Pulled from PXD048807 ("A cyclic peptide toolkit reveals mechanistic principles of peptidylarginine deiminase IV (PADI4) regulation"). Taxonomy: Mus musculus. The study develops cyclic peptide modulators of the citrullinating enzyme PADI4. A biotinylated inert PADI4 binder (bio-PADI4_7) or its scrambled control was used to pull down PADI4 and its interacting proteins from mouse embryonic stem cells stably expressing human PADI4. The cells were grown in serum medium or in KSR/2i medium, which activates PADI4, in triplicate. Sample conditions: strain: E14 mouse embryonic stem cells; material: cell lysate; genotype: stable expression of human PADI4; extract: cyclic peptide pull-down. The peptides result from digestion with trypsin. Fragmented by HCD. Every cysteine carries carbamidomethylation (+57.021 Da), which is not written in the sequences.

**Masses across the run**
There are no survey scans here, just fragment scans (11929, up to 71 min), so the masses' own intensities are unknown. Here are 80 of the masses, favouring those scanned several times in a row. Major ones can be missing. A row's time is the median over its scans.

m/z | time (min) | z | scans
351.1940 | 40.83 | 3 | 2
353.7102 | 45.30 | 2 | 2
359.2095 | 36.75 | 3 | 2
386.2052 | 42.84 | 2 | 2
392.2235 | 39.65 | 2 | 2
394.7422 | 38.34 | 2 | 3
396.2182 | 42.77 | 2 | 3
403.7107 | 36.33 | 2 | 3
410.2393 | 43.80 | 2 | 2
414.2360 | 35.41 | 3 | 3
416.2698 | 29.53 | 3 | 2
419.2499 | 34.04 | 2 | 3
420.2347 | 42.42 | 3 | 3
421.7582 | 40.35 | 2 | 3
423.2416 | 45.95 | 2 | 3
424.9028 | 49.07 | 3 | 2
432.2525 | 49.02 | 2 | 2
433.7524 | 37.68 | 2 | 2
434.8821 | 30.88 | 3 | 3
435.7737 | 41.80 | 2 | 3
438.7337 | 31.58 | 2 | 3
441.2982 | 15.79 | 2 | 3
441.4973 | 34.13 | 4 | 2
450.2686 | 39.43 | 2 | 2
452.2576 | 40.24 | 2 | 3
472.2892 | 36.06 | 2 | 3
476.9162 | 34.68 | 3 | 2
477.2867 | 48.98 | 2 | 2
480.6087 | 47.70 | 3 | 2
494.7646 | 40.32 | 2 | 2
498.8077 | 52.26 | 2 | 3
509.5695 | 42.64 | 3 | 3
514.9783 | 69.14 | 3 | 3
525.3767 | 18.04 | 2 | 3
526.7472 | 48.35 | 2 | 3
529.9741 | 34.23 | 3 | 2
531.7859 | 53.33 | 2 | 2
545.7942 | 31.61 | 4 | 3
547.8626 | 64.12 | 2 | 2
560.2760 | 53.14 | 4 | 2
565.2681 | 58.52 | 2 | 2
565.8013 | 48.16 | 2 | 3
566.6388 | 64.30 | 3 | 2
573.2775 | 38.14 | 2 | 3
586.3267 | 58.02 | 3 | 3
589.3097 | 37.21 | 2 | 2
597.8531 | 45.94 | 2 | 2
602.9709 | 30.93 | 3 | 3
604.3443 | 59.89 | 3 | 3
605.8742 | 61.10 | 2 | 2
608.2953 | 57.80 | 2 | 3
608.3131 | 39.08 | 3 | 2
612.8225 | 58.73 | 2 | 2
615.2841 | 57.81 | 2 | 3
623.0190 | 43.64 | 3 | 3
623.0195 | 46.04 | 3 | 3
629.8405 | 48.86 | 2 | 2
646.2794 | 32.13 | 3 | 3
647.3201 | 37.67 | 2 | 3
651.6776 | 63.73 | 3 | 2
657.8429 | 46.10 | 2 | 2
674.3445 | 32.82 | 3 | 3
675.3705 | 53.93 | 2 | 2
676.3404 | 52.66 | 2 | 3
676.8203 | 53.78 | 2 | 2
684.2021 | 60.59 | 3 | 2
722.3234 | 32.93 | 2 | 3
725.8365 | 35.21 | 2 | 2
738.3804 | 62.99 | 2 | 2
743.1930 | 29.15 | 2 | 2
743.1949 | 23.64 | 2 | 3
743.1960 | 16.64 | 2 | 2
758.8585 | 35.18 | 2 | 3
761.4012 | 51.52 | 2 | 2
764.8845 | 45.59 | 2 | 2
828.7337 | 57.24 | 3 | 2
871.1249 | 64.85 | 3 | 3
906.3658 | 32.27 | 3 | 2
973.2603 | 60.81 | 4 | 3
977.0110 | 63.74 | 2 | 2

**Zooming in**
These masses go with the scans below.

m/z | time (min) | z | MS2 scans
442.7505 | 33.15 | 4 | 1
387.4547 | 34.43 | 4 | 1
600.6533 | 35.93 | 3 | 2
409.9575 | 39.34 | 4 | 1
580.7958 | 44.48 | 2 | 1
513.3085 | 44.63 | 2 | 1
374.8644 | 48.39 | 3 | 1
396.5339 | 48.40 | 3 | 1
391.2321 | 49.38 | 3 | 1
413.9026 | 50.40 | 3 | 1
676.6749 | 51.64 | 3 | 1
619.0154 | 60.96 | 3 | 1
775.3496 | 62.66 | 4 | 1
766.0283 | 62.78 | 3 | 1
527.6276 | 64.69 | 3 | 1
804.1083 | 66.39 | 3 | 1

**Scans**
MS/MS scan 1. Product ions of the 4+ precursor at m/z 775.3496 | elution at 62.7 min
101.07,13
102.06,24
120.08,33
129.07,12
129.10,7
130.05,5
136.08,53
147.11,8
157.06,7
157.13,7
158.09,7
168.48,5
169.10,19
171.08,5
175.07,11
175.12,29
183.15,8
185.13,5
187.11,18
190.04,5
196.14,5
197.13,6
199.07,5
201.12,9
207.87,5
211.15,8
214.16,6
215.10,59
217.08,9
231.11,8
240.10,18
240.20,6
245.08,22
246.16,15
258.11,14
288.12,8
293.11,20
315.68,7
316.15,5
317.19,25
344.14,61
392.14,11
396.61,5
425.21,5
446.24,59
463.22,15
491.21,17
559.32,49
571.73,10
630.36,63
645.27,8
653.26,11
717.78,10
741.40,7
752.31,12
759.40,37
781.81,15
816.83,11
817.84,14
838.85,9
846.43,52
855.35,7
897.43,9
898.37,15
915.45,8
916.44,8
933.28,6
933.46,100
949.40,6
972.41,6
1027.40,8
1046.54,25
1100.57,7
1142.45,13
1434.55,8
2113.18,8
Peptide call: VDEFPLCGHM(+15.99)VSDEYEQLSSEALEAAR
Confidence: firm
Annotation: imm(Q) 101.07; imm(E) 102.06; imm(F) 120.08; imm(Y) 136.08; SS-H2O internal 157.06; AL-CO internal 157.13; y1-NH3 158.09; SS internal 175.07; y1 175.12; PL-CO internal 183.15; AL internal 185.13; a2 187.11; SE-H2O internal 199.07; LS internal 201.12; PL internal 211.15; b2 215.10; SE internal 217.08; EQ-H2O internal 240.10; DE internal 245.08; y2 246.16; EQ internal 258.11; SEA internal 288.12; EY internal 293.11; y6^2 315.68; a3 316.15; y3 317.19; b3 344.14; DEF internal 392.14; y4 446.24; a4 463.22; b4 491.21; y5 559.32; y6 630.36; b13^2 752.31; y7 759.40; b14^2 816.83; y8 846.43; b15^2 898.37; y9-H2O 915.45; y9-NH3 916.44; y9 933.46; y10 1046.54

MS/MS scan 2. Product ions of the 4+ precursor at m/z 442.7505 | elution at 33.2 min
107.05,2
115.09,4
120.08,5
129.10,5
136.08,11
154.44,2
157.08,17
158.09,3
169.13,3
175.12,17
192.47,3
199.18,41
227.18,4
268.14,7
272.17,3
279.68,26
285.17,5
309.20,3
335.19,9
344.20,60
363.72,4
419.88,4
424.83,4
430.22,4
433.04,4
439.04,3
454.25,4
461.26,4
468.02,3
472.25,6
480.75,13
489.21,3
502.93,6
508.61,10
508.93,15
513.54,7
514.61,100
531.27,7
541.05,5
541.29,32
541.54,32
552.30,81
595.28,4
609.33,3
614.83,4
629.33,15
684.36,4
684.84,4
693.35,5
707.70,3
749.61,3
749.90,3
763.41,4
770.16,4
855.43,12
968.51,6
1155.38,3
Peptide call: IIQRPVTTGDEGGLRR
Confidence: firm
Annotation: y1-NH3 158.09; y1 175.12; a2 199.18; b2 227.18; y7^3 268.14; y5^2 279.68; QR internal 285.17; y6-H2O^2 335.19; y6^2 344.20; y12^3 419.88; y8^2 430.22; y9^2 480.75; y14^3 514.61; y10^2 531.27; b10^2 541.29; y15^3 552.30; y12^2 629.33

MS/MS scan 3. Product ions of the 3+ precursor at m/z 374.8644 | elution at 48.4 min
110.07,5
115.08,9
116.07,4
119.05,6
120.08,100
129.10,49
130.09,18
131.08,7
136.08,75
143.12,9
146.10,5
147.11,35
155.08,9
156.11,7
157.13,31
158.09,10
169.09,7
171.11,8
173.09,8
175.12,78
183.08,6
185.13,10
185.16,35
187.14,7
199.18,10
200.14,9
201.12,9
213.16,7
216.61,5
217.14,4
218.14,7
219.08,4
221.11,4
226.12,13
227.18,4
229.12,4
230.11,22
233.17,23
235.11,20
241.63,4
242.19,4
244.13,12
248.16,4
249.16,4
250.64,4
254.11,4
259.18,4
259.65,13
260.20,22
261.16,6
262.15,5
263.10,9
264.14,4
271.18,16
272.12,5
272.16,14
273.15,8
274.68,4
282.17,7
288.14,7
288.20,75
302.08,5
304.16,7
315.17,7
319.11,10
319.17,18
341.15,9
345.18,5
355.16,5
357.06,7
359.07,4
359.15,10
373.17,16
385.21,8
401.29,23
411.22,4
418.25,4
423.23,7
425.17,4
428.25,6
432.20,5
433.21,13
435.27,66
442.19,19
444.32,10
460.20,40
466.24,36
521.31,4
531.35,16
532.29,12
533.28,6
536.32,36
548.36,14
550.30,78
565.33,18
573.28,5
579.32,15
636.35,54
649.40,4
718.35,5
Peptide call: DKDTLDFIR
Confidence: firm
Annotation: imm(F) 120.08; y1-NH3 158.09; y1 175.12; y3^2 218.14; b2-H2O 226.12; b2 244.13; y2-NH3 271.18; y2 288.20; b3-H2O 341.15; KDT internal 345.18; b3 359.15; y3 435.27; b4-H2O 442.19; b4 460.20; y4-H2O 532.29; y4-NH3 533.28; y4 550.30; b5 573.28

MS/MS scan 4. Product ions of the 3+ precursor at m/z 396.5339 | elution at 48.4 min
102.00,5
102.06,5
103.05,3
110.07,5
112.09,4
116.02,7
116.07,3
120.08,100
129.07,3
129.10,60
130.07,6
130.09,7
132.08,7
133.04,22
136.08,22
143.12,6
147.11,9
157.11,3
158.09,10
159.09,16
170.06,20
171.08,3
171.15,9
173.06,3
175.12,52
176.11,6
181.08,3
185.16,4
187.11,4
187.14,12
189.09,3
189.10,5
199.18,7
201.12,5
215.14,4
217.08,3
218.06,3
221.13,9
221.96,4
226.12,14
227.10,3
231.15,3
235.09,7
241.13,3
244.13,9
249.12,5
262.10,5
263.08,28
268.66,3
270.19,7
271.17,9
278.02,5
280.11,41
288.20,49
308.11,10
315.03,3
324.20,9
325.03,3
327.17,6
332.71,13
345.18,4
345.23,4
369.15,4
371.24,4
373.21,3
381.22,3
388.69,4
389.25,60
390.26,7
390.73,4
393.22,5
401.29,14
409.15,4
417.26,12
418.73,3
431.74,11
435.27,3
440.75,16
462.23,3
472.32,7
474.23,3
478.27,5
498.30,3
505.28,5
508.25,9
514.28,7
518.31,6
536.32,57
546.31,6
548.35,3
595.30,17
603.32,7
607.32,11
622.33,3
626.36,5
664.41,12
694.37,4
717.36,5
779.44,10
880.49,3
Peptide call: CFTDKFTLR
Confidence: firm
Annotation: imm(R-NH3) 112.09; imm(F) 120.08; a1 133.04; y1-H2O 157.11; y1-NH3 158.09; y1 175.12; TL-CO internal 187.14; TD-CO internal 189.09; TL internal 215.14; TD internal 217.08; FT-CO internal 221.13; DK internal 244.13; FT internal 249.12; y4^2 268.66; y2-H2O 270.19; y2-NH3 271.17; a2 280.11; y2 288.20; b2 308.11; y5-NH3^2 324.20; y5^2 332.71; y3-H2O 371.24; y6-H2O^2 381.22; y3 389.25; b3 409.15; y7-H2O^2 431.74; y7^2 440.75; y8-H2O^2 505.28; y8^2 514.28; y4-H2O 518.31; y4 536.32; y5 664.41; y6 779.44; y7 880.49

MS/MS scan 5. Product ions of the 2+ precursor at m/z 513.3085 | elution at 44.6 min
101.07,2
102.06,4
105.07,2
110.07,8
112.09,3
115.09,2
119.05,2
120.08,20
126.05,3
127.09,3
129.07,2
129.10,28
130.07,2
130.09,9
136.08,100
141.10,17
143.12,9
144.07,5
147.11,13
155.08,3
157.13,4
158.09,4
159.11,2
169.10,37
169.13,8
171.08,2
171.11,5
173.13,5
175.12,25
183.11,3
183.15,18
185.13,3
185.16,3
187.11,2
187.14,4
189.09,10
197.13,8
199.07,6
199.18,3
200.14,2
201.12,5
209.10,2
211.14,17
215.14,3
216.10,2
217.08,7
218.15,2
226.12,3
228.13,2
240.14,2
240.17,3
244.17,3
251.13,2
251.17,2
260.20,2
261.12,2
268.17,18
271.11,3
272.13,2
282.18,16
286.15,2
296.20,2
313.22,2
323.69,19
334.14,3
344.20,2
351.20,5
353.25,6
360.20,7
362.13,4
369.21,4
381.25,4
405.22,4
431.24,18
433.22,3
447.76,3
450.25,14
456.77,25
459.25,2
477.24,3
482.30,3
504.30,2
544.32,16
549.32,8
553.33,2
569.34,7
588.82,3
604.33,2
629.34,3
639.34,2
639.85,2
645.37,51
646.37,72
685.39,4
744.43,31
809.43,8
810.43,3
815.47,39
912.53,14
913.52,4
Peptide call: LPAVTLAANR
Confidence: firm
Annotation: imm(R-NH3) 112.09; y1-NH3 158.09; y1 175.12; a2 183.15; b2 211.14; PAV internal 268.17; y2-NH3 272.13; b3 282.18; a4 353.25; y3 360.20; PAVT internal 369.21; b4 381.25; y4 431.24; y9-H2O^2 447.76; y9^2 456.77; b5 482.30; y5 544.32; PAVTLA internal 553.33; y6 645.37; y7 744.43; y8 815.47; y9 912.53

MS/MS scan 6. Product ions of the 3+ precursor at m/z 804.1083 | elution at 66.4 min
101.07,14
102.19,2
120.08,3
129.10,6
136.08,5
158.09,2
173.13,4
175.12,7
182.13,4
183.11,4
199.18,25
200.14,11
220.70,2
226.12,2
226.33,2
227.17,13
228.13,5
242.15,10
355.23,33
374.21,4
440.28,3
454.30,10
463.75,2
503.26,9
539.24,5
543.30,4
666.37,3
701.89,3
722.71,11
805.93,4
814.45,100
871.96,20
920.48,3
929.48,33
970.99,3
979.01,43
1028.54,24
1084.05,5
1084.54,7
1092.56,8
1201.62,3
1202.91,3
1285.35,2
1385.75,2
Peptide call: LLQVVDDPQALAIFLRDEQAR
Confidence: firm
Annotation: imm(Q) 101.07; imm(F) 120.08; y1-NH3 158.09; y1 175.12; a2 199.18; QV-CO internal 200.14; PQ internal 226.12; b2 227.17; QV internal 228.13; LQ internal 242.15; b3 355.23; y3 374.21; b4 454.30; y4 503.26; y14^2 814.45; y15^2 871.96; y16^2 929.48; y17^2 979.01; y18^2 1028.54; y19-NH3^2 1084.05; y12-NH3 1385.75

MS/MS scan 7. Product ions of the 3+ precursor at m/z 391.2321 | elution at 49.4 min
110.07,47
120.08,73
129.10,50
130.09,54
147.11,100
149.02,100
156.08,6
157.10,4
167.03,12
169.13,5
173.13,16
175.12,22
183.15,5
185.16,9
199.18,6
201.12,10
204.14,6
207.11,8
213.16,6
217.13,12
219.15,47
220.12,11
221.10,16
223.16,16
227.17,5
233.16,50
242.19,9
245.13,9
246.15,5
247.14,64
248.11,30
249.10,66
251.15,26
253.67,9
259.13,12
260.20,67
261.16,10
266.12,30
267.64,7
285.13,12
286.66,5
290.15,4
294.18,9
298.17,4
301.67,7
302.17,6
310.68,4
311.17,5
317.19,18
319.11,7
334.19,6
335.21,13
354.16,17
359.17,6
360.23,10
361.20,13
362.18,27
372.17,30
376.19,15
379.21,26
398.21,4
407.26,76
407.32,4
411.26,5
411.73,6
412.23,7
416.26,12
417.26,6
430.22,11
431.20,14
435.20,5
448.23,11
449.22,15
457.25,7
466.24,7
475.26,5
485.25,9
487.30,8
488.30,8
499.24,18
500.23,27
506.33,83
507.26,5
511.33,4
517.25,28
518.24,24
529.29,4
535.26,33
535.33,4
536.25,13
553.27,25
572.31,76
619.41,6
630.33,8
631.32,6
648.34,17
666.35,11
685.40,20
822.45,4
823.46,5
Peptide call: QHLSSIVFIK
Confidence: firm
Annotation: imm(H) 110.07; imm(F) 120.08; y1-H2O 129.10; y1-NH3 130.09; y1 147.11; LS-CO internal 173.13; IV-CO internal 185.16; LS internal 201.12; y3^2 204.14; IV internal 213.16; VF-CO internal 219.15; HL-CO internal 223.16; FI-CO internal 233.16; y2-H2O 242.19; VF internal 247.14; b2-H2O 248.11; b2-NH3 249.10; HL internal 251.15; y4^2 253.67; y2 260.20; FI internal 261.16; b2 266.12; IVF internal 360.23; b3-H2O 361.20; b3-NH3 362.18; b3 379.21; y3 407.26; b4-H2O 448.23; b4-NH3 449.22; b4 466.24; y4 506.33; b5-H2O 535.26; b5 553.27; y5 619.41; b6-H2O 648.34; b6 666.35

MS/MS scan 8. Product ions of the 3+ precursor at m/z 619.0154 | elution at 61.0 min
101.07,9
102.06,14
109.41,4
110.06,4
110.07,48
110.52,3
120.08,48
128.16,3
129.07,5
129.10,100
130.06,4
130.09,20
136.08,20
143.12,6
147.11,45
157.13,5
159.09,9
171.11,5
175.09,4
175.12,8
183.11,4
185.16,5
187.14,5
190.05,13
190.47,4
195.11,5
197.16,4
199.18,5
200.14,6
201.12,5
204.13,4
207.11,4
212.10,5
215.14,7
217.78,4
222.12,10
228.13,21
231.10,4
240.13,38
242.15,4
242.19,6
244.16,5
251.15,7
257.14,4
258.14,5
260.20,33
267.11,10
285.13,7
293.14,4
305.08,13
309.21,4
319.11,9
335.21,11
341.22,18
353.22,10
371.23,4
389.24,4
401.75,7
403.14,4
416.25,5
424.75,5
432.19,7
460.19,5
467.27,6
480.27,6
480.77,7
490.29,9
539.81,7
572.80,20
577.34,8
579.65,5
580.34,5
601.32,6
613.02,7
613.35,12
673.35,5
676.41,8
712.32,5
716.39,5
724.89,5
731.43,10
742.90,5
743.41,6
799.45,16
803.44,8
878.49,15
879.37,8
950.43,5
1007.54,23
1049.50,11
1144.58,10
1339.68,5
Peptide call: EKLNLLHEFLQTEIK
Confidence: firm
Annotation: imm(Q) 101.07; a1 102.06; imm(H) 110.07; imm(F) 120.08; y1-H2O 129.10; y1-NH3 130.09; y1 147.11; LN-CO internal 200.14; LN internal 228.13; TE internal 231.10; b2-H2O 240.13; LQ internal 242.15; y2-H2O 242.19; LH internal 251.15; b2 258.14; y2 260.20; HE internal 267.11; LNL internal 341.22; b3-H2O 353.22; b3 371.23; y3 389.24; b7^2 424.75; b4-H2O 467.27; b8-H2O^2 480.27; b8-NH3^2 480.77; y4 490.29; y9^2 572.80; b5-H2O 580.34; y5-NH3 601.32; precursor-H2O^3 613.02; precursor-NH3^3 613.35; b12-H2O^2 724.89; y6 731.43; y12^2 742.90; y13^2 799.45; y7 878.49; y8 1007.54; y9 1144.58

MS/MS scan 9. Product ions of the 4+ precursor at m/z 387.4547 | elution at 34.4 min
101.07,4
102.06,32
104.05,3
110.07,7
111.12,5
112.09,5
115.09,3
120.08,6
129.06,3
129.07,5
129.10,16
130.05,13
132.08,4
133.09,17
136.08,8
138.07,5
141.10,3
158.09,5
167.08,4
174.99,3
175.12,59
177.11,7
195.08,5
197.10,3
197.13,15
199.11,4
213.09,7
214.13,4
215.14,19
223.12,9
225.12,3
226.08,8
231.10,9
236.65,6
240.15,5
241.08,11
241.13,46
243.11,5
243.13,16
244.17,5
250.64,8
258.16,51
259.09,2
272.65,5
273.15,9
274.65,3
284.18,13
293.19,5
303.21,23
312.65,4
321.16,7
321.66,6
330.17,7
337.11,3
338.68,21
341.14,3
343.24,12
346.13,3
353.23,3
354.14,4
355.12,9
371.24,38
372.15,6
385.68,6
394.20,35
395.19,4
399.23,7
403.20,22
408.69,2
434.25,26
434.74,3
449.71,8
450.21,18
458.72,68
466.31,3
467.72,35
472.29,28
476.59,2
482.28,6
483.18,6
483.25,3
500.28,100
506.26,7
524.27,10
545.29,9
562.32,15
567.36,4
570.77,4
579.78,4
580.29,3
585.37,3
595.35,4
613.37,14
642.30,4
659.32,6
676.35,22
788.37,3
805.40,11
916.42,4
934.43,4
Peptide call: TRLELEENQMKR
Confidence: firm
Annotation: imm(Q) 101.07; imm(E) 102.06; imm(M) 104.05; imm(R-NH3) 112.09; y1-NH3 158.09; y1 175.12; LE-CO internal 215.14; LE-H2O internal 225.12; EE-CO internal 231.10; b2-H2O 240.15; EE-H2O internal 241.08; b2-NH3 241.13; NQ internal 243.11; LE internal 243.13; b4^2 250.64; b2 258.16; EE internal 259.09; y4-NH3^2 273.15; y2 303.21; y5-NH3^2 330.17; y5^2 338.68; a3 343.24; b3-H2O 353.23; ENQ-H2O internal 354.14; b3 371.24; ENQ internal 372.15; y6-H2O^2 394.20; y6^2 403.20; y3 434.25; y7-H2O^2 458.72; y7^2 467.72; a4 472.29; b4-H2O 482.28; b4 500.28; y8^2 524.27; y4-NH3 545.29; y4 562.32; y9-H2O^2 579.78; a5 585.37; b5-H2O 595.35; b5 613.37; y5-NH3 659.32; y5 676.35; y6-NH3 788.37; y6 805.40; y7-H2O 916.42; y7 934.43

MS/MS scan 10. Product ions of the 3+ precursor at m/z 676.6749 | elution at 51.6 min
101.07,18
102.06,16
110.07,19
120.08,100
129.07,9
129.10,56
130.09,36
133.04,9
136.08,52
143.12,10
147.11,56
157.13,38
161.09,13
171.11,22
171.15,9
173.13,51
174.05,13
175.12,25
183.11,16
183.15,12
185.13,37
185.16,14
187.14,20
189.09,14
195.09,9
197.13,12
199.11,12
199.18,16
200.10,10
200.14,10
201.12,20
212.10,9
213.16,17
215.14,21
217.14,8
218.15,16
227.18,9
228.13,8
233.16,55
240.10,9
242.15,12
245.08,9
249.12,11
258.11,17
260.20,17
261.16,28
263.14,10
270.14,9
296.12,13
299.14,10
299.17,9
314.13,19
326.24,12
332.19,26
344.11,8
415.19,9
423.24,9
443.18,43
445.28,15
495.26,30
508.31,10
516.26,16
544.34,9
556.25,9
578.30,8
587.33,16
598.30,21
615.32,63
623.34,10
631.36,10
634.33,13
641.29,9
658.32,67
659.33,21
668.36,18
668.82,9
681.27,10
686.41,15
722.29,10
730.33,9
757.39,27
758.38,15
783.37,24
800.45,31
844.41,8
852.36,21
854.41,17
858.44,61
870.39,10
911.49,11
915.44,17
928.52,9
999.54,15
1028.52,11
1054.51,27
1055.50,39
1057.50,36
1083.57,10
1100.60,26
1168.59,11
Peptide call: KCNLVPTDEITVYYNAK
Confidence: firm
Annotation: imm(E) 102.06; y1-H2O 129.10; y1-NH3 130.09; imm(C(cam)) 133.04; imm(Y) 136.08; y1 147.11; y2-H2O 200.14; y2-NH3 201.12; y2 218.15; PTD-H2O internal 296.12; PTD internal 314.13; y3 332.19; PTDE internal 443.18; y4 495.26; b4 516.26; a5 587.33; b5-NH3 598.30; b5 615.32; y5-NH3 641.29; y5 658.32; y6 757.39; b13-H2O^2 758.38; y7 858.44; b9 1057.50

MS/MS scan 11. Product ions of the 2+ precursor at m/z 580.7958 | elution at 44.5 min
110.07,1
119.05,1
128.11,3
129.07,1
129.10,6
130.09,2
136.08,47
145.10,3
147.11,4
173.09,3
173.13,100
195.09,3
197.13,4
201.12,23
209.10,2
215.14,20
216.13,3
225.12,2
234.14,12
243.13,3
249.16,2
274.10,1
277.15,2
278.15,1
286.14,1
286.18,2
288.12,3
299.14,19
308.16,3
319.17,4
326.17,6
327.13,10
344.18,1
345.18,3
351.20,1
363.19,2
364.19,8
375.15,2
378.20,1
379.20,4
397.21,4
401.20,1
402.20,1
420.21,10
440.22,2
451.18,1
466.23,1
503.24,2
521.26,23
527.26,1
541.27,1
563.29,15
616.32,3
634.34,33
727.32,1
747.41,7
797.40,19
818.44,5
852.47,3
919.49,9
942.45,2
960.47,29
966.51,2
Peptide call: SIYYITGESK
Confidence: firm
Annotation: y1-H2O 129.10; y1-NH3 130.09; imm(Y) 136.08; y1 147.11; a2 173.13; IT-H2O internal 197.13; b2 201.12; IT internal 215.14; y2-H2O 216.13; y2 234.14; IY-CO internal 249.16; GES internal 274.10; IY internal 277.15; TGE internal 288.12; YY-CO internal 299.14; YY internal 327.13; y3-H2O 345.18; y3 363.19; b3 364.19; TGES internal 375.15; YIT internal 378.20; ITGE internal 401.20; y4-H2O 402.20; y4 420.21; IYY internal 440.22; y5-H2O 503.24; y5 521.26; b4 527.26; YYIT internal 541.27; y6-H2O 616.32; y6 634.34; y7 797.40; y8-H2O 942.45; y8 960.47
Likely also present: EITALAPSTMK/2 at m/z 581.31, with b2 243.13; y2 278.15; b3 344.18; y3 379.20; y4 466.23; y5 563.29; y7 747.41; y8 818.44; y9 919.49

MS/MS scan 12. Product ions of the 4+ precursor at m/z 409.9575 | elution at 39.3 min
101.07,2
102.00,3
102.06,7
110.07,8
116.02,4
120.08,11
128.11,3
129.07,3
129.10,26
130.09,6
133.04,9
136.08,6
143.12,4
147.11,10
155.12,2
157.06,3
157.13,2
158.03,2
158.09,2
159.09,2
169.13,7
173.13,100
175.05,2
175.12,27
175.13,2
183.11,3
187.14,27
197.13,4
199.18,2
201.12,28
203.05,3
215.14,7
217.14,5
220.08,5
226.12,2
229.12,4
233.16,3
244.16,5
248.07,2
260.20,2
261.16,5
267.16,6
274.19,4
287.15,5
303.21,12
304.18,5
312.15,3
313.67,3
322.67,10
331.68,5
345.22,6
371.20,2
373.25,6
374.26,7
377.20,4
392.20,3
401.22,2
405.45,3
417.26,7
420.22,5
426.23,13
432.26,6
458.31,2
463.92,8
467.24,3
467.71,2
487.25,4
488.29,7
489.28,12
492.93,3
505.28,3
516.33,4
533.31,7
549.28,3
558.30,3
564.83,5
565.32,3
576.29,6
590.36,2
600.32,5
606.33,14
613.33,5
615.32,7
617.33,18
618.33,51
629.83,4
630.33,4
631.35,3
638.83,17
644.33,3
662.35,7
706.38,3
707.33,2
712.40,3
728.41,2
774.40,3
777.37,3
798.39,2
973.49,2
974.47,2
Peptide call: CSLFRPVDETEKR
Confidence: firm
Annotation: imm(E) 102.06; imm(F) 120.08; a1 133.04; y1-NH3 158.09; y1 175.12; a2 220.08; b2 248.07; y4^2 267.16; y2 303.21; PVD internal 312.15; y5-H2O^2 322.67; y5^2 331.68; y9^3 377.20; precursor-H2O^4 405.45; LFR internal 417.26; y10^3 426.23; y3 432.26; y11^3 463.92; y8^2 487.25; y12^3 492.93; y4 533.31; y10-H2O^2 629.83; y10-NH3^2 630.33; y10^2 638.83; y5-H2O 644.33; y5 662.35; y6 777.37; y8 973.49

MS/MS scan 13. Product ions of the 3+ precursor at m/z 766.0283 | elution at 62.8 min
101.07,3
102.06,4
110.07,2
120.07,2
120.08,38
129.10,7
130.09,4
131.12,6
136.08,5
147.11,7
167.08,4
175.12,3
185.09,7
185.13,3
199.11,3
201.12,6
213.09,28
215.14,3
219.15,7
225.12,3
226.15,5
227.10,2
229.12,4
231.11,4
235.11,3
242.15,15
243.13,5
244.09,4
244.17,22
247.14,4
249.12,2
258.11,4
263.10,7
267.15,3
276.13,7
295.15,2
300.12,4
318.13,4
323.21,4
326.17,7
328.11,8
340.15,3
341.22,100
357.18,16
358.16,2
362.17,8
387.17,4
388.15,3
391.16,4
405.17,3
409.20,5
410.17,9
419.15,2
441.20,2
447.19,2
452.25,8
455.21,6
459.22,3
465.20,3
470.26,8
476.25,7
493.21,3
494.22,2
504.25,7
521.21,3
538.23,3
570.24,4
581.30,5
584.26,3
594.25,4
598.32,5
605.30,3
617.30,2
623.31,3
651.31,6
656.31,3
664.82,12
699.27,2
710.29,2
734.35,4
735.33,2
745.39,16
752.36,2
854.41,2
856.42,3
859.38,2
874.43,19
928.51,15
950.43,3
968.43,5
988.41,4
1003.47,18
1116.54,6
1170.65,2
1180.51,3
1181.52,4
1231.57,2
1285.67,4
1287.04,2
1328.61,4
Peptide call: LQDFFTTDPDLEEFQEPPK
Confidence: firm
Annotation: imm(Q) 101.07; imm(E) 102.06; imm(F) 120.08; y1-H2O 129.10; y1-NH3 130.09; y1 147.11; DP-CO internal 185.09; EP-CO internal 199.11; DL-CO internal 201.12; DP internal 213.09; LE-CO internal 215.14; b2-NH3 225.12; y2-H2O 226.15; EP internal 227.10; DL internal 229.12; FT-H2O internal 231.11; DF-CO internal 235.11; b2 242.15; LE internal 243.13; QD internal 244.09; y2 244.17; FT internal 249.12; QE internal 258.11; DF internal 263.10; FF-CO internal 267.15; FQ internal 276.13; FF internal 295.15; TTD-H2O internal 300.12; TTD internal 318.13; y3-H2O 323.21; PDL internal 326.17; DPD internal 328.11; b3-NH3 340.15; y3 341.22; b3 357.18; DLE internal 358.16; EFQ-H2O internal 387.17; QDF internal 391.16; EFQ internal 405.17; DFF internal 410.17; DPDL internal 441.20; y4-H2O 452.25; PDLE internal 455.21; FTTD internal 465.20; y4 470.26; a4 476.25; b4 504.25; QDFF internal 538.23; y5-NH3 581.30; PDLEE internal 584.26; y5 598.32; a5 623.31; b5 651.31; y11-NH3^2 656.31; y11^2 664.82; b6-H2O 734.35; b6-NH3 735.33; y6 745.39; b6 752.36; y7-H2O 856.42; y7 874.43; b8-H2O 950.43; b8 968.43; y8 1003.47; y9 1116.54; b10 1180.51; b10 13C 1181.52; y10 1231.57

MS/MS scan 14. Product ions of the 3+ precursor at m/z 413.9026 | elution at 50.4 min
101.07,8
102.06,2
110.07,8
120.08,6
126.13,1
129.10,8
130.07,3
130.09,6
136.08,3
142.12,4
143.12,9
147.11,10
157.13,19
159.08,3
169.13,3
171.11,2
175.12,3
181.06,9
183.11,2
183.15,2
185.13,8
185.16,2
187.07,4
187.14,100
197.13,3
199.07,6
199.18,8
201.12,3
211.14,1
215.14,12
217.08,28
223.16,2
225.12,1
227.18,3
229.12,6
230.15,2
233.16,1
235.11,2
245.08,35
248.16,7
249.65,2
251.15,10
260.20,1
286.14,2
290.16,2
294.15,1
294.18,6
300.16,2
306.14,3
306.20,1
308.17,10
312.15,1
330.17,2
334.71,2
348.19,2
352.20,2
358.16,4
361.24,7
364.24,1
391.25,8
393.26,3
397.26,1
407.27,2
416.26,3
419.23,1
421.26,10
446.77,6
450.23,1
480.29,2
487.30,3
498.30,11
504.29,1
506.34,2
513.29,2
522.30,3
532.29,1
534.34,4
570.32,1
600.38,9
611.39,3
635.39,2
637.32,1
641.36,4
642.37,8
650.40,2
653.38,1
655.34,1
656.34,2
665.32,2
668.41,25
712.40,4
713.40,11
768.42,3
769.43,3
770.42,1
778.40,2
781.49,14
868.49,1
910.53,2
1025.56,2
Peptide call: TLDELGIHLTK
Confidence: firm
Annotation: imm(E) 102.06; imm(H) 110.07; y1-H2O 129.10; y1-NH3 130.09; LG-CO internal 143.12; y1 147.11; LG internal 171.11; a2 187.14; b2-H2O 197.13; LD-CO internal 201.12; b2 215.14; DE-CO internal 217.08; IH-CO internal 223.16; LD internal 229.12; y2-H2O 230.15; DE internal 245.08; y2 248.16; y4^2 249.65; IH internal 251.15; ELG internal 300.16; y5^2 306.20; GIH internal 308.17; b3-H2O 312.15; b3 330.17; y6^2 334.71; HLT internal 352.20; LDE internal 358.16; y3 361.24; IHL internal 364.24; y7^2 391.25; LGIH internal 421.26; y8-H2O^2 446.77; y4-H2O 480.29; y4 498.30; y9^2 513.29; y5 611.39; y6-H2O 650.40; y6 668.41; y7 781.49; y8 910.53; y9 1025.56

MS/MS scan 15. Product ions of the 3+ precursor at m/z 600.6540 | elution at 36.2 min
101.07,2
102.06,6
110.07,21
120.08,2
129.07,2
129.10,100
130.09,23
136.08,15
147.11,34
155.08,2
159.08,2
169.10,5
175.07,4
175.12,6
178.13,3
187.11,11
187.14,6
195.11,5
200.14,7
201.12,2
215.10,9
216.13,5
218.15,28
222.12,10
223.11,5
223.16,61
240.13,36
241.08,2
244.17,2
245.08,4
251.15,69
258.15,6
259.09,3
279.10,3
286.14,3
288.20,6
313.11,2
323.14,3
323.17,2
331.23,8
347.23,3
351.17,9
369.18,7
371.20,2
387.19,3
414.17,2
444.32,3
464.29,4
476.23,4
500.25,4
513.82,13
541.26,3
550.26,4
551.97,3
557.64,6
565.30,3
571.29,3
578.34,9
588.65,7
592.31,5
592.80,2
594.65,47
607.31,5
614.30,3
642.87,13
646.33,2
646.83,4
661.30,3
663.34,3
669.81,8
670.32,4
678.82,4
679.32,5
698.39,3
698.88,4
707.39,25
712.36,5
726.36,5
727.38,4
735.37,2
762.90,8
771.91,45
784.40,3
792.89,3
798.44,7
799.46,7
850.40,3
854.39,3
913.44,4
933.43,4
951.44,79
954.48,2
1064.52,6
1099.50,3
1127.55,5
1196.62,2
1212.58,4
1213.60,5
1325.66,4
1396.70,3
Peptide call: EKEEEEVRQQALLAK
Confidence: firm
Annotation: imm(Q) 101.07; a1 102.06; y1-H2O 129.10; y1-NH3 130.09; y1 147.11; y2-H2O 200.14; y2-NH3 201.12; y2 218.15; b2-H2O 240.13; b2 258.15; b5^2 323.14; y3 331.23; b3-H2O 369.18; b3 387.19; y4 444.32; y8^2 464.29; y9^2 513.82; y14^3 557.64; y10^2 578.34; precursor-H2O^3 594.65; y11^2 642.87; b11-H2O^2 669.81; b11^2 678.82; b11^2 13C 679.32; y12-H2O^2 698.39; y12-NH3^2 698.88; y12^2 707.39; b12-H2O^2 726.36; b12^2 735.37; y13-H2O^2 762.90; y13^2 771.91

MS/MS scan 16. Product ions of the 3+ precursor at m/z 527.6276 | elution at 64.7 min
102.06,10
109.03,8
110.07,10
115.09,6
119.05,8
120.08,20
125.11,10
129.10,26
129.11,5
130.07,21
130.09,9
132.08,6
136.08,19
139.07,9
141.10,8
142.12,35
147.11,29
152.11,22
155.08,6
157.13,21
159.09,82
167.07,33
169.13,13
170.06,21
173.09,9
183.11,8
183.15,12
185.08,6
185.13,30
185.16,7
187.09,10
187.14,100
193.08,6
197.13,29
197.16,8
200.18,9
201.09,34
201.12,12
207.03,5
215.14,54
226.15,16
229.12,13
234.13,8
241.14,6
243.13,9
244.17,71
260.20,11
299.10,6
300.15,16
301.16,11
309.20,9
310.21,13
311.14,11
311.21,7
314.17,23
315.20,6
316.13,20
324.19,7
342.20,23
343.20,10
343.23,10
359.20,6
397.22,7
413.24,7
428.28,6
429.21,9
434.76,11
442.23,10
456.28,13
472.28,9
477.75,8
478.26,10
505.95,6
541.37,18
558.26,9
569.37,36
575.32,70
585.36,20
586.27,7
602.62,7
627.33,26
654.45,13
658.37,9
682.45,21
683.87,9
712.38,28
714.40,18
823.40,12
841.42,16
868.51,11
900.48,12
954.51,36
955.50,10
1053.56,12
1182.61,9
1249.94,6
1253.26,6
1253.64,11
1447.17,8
Peptide call: LTLAEVLEHPW(+31.99)IK
Confidence: good
Annotation: imm(E) 102.06; imm(H) 110.07; y1-H2O 129.10; y1-NH3 130.09; y1 147.11; imm(W) 159.09; a2 187.14; b2-H2O 197.13; b2 215.14; y2 260.20; AEV internal 300.15; b3-H2O 310.21; LAE internal 314.17; EVL-H2O internal 324.19; EVL internal 342.20; LAEV internal 413.24; y7^2 477.75; y3 478.26; y4 575.32; y10^2 627.33; y11^2 683.87; y5 712.38; y6-H2O 823.40; y6 841.42; y7 954.51; y8 1053.56; y9 1182.61; y10 1253.64

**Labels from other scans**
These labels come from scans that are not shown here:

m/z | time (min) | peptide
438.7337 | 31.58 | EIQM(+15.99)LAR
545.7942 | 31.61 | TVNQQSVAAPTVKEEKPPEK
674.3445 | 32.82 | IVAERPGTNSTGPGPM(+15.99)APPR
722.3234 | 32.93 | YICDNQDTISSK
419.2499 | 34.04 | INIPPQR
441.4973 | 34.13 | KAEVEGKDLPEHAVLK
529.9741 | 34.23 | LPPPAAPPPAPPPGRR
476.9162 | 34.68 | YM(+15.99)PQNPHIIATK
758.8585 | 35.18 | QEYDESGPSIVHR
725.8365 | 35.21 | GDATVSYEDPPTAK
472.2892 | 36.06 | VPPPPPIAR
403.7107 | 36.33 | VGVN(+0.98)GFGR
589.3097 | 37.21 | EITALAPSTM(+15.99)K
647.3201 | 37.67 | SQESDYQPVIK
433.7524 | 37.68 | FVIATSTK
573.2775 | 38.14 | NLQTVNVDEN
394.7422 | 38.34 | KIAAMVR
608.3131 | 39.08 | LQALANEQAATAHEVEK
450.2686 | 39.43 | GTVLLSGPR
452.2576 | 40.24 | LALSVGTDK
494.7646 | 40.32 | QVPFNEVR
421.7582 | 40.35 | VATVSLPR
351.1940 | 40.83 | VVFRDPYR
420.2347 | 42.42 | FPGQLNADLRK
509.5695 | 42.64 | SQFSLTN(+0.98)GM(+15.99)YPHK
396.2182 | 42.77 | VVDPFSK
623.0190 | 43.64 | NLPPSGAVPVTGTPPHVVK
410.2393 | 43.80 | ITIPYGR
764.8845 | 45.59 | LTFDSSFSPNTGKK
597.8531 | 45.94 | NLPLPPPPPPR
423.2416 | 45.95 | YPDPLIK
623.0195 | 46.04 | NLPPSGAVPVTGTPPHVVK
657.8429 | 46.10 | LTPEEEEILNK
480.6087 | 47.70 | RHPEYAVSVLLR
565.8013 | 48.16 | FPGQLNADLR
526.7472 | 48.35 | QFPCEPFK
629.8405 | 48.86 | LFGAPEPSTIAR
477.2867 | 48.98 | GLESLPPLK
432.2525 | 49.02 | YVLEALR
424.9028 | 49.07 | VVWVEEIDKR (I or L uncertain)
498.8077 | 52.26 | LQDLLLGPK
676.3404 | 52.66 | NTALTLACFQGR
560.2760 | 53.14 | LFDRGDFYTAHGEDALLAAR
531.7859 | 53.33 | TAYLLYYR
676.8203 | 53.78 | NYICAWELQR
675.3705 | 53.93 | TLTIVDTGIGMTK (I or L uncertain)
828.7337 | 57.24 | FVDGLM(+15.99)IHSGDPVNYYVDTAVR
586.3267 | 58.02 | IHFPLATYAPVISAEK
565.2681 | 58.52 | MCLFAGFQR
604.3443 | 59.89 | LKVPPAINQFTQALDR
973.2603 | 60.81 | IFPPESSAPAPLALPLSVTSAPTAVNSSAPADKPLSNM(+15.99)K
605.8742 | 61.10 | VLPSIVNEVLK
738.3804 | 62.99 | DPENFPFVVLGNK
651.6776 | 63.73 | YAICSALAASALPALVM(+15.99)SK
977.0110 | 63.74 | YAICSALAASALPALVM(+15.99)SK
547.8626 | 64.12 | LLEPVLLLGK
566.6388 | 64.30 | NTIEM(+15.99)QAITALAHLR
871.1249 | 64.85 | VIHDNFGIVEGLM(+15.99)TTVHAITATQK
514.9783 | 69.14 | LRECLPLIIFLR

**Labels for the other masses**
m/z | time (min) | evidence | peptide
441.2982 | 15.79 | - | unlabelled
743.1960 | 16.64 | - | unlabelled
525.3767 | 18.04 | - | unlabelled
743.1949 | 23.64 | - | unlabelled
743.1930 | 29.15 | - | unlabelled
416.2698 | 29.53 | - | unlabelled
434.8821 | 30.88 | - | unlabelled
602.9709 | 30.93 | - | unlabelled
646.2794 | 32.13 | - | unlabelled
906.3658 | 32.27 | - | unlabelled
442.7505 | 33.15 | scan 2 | IIQRPVTTGDEGGLRR
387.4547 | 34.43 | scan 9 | TRLELEENQMKR
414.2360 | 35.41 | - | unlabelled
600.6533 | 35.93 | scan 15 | EKEEEEVRQQALLAK
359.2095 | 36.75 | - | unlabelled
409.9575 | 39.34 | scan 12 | CSLFRPVDETEKR
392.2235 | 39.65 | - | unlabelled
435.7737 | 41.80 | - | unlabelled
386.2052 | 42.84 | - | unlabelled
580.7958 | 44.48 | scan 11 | SIYYITGESK
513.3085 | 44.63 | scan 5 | LPAVTLAANR
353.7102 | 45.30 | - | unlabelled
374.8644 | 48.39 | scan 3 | DKDTLDFIR
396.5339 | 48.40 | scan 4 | CFTDKFTLR
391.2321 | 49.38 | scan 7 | QHLSSIVFIK
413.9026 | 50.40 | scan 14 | TLDELGIHLTK
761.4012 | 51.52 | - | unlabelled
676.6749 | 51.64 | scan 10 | KCNLVPTDEITVYYNAK
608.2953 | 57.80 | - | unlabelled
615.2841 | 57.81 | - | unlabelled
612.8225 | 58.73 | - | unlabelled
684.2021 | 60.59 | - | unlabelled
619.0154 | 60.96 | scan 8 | EKLNLLHEFLQTEIK
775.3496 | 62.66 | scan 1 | VDEFPLCGHM(+15.99)VSDEYEQLSSEALEAAR
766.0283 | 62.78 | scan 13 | LQDFFTTDPDLEEFQEPPK
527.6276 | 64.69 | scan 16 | LTLAEVLEHPW(+31.99)IK
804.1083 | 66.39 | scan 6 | LLQVVDDPQALAIFLRDEQAR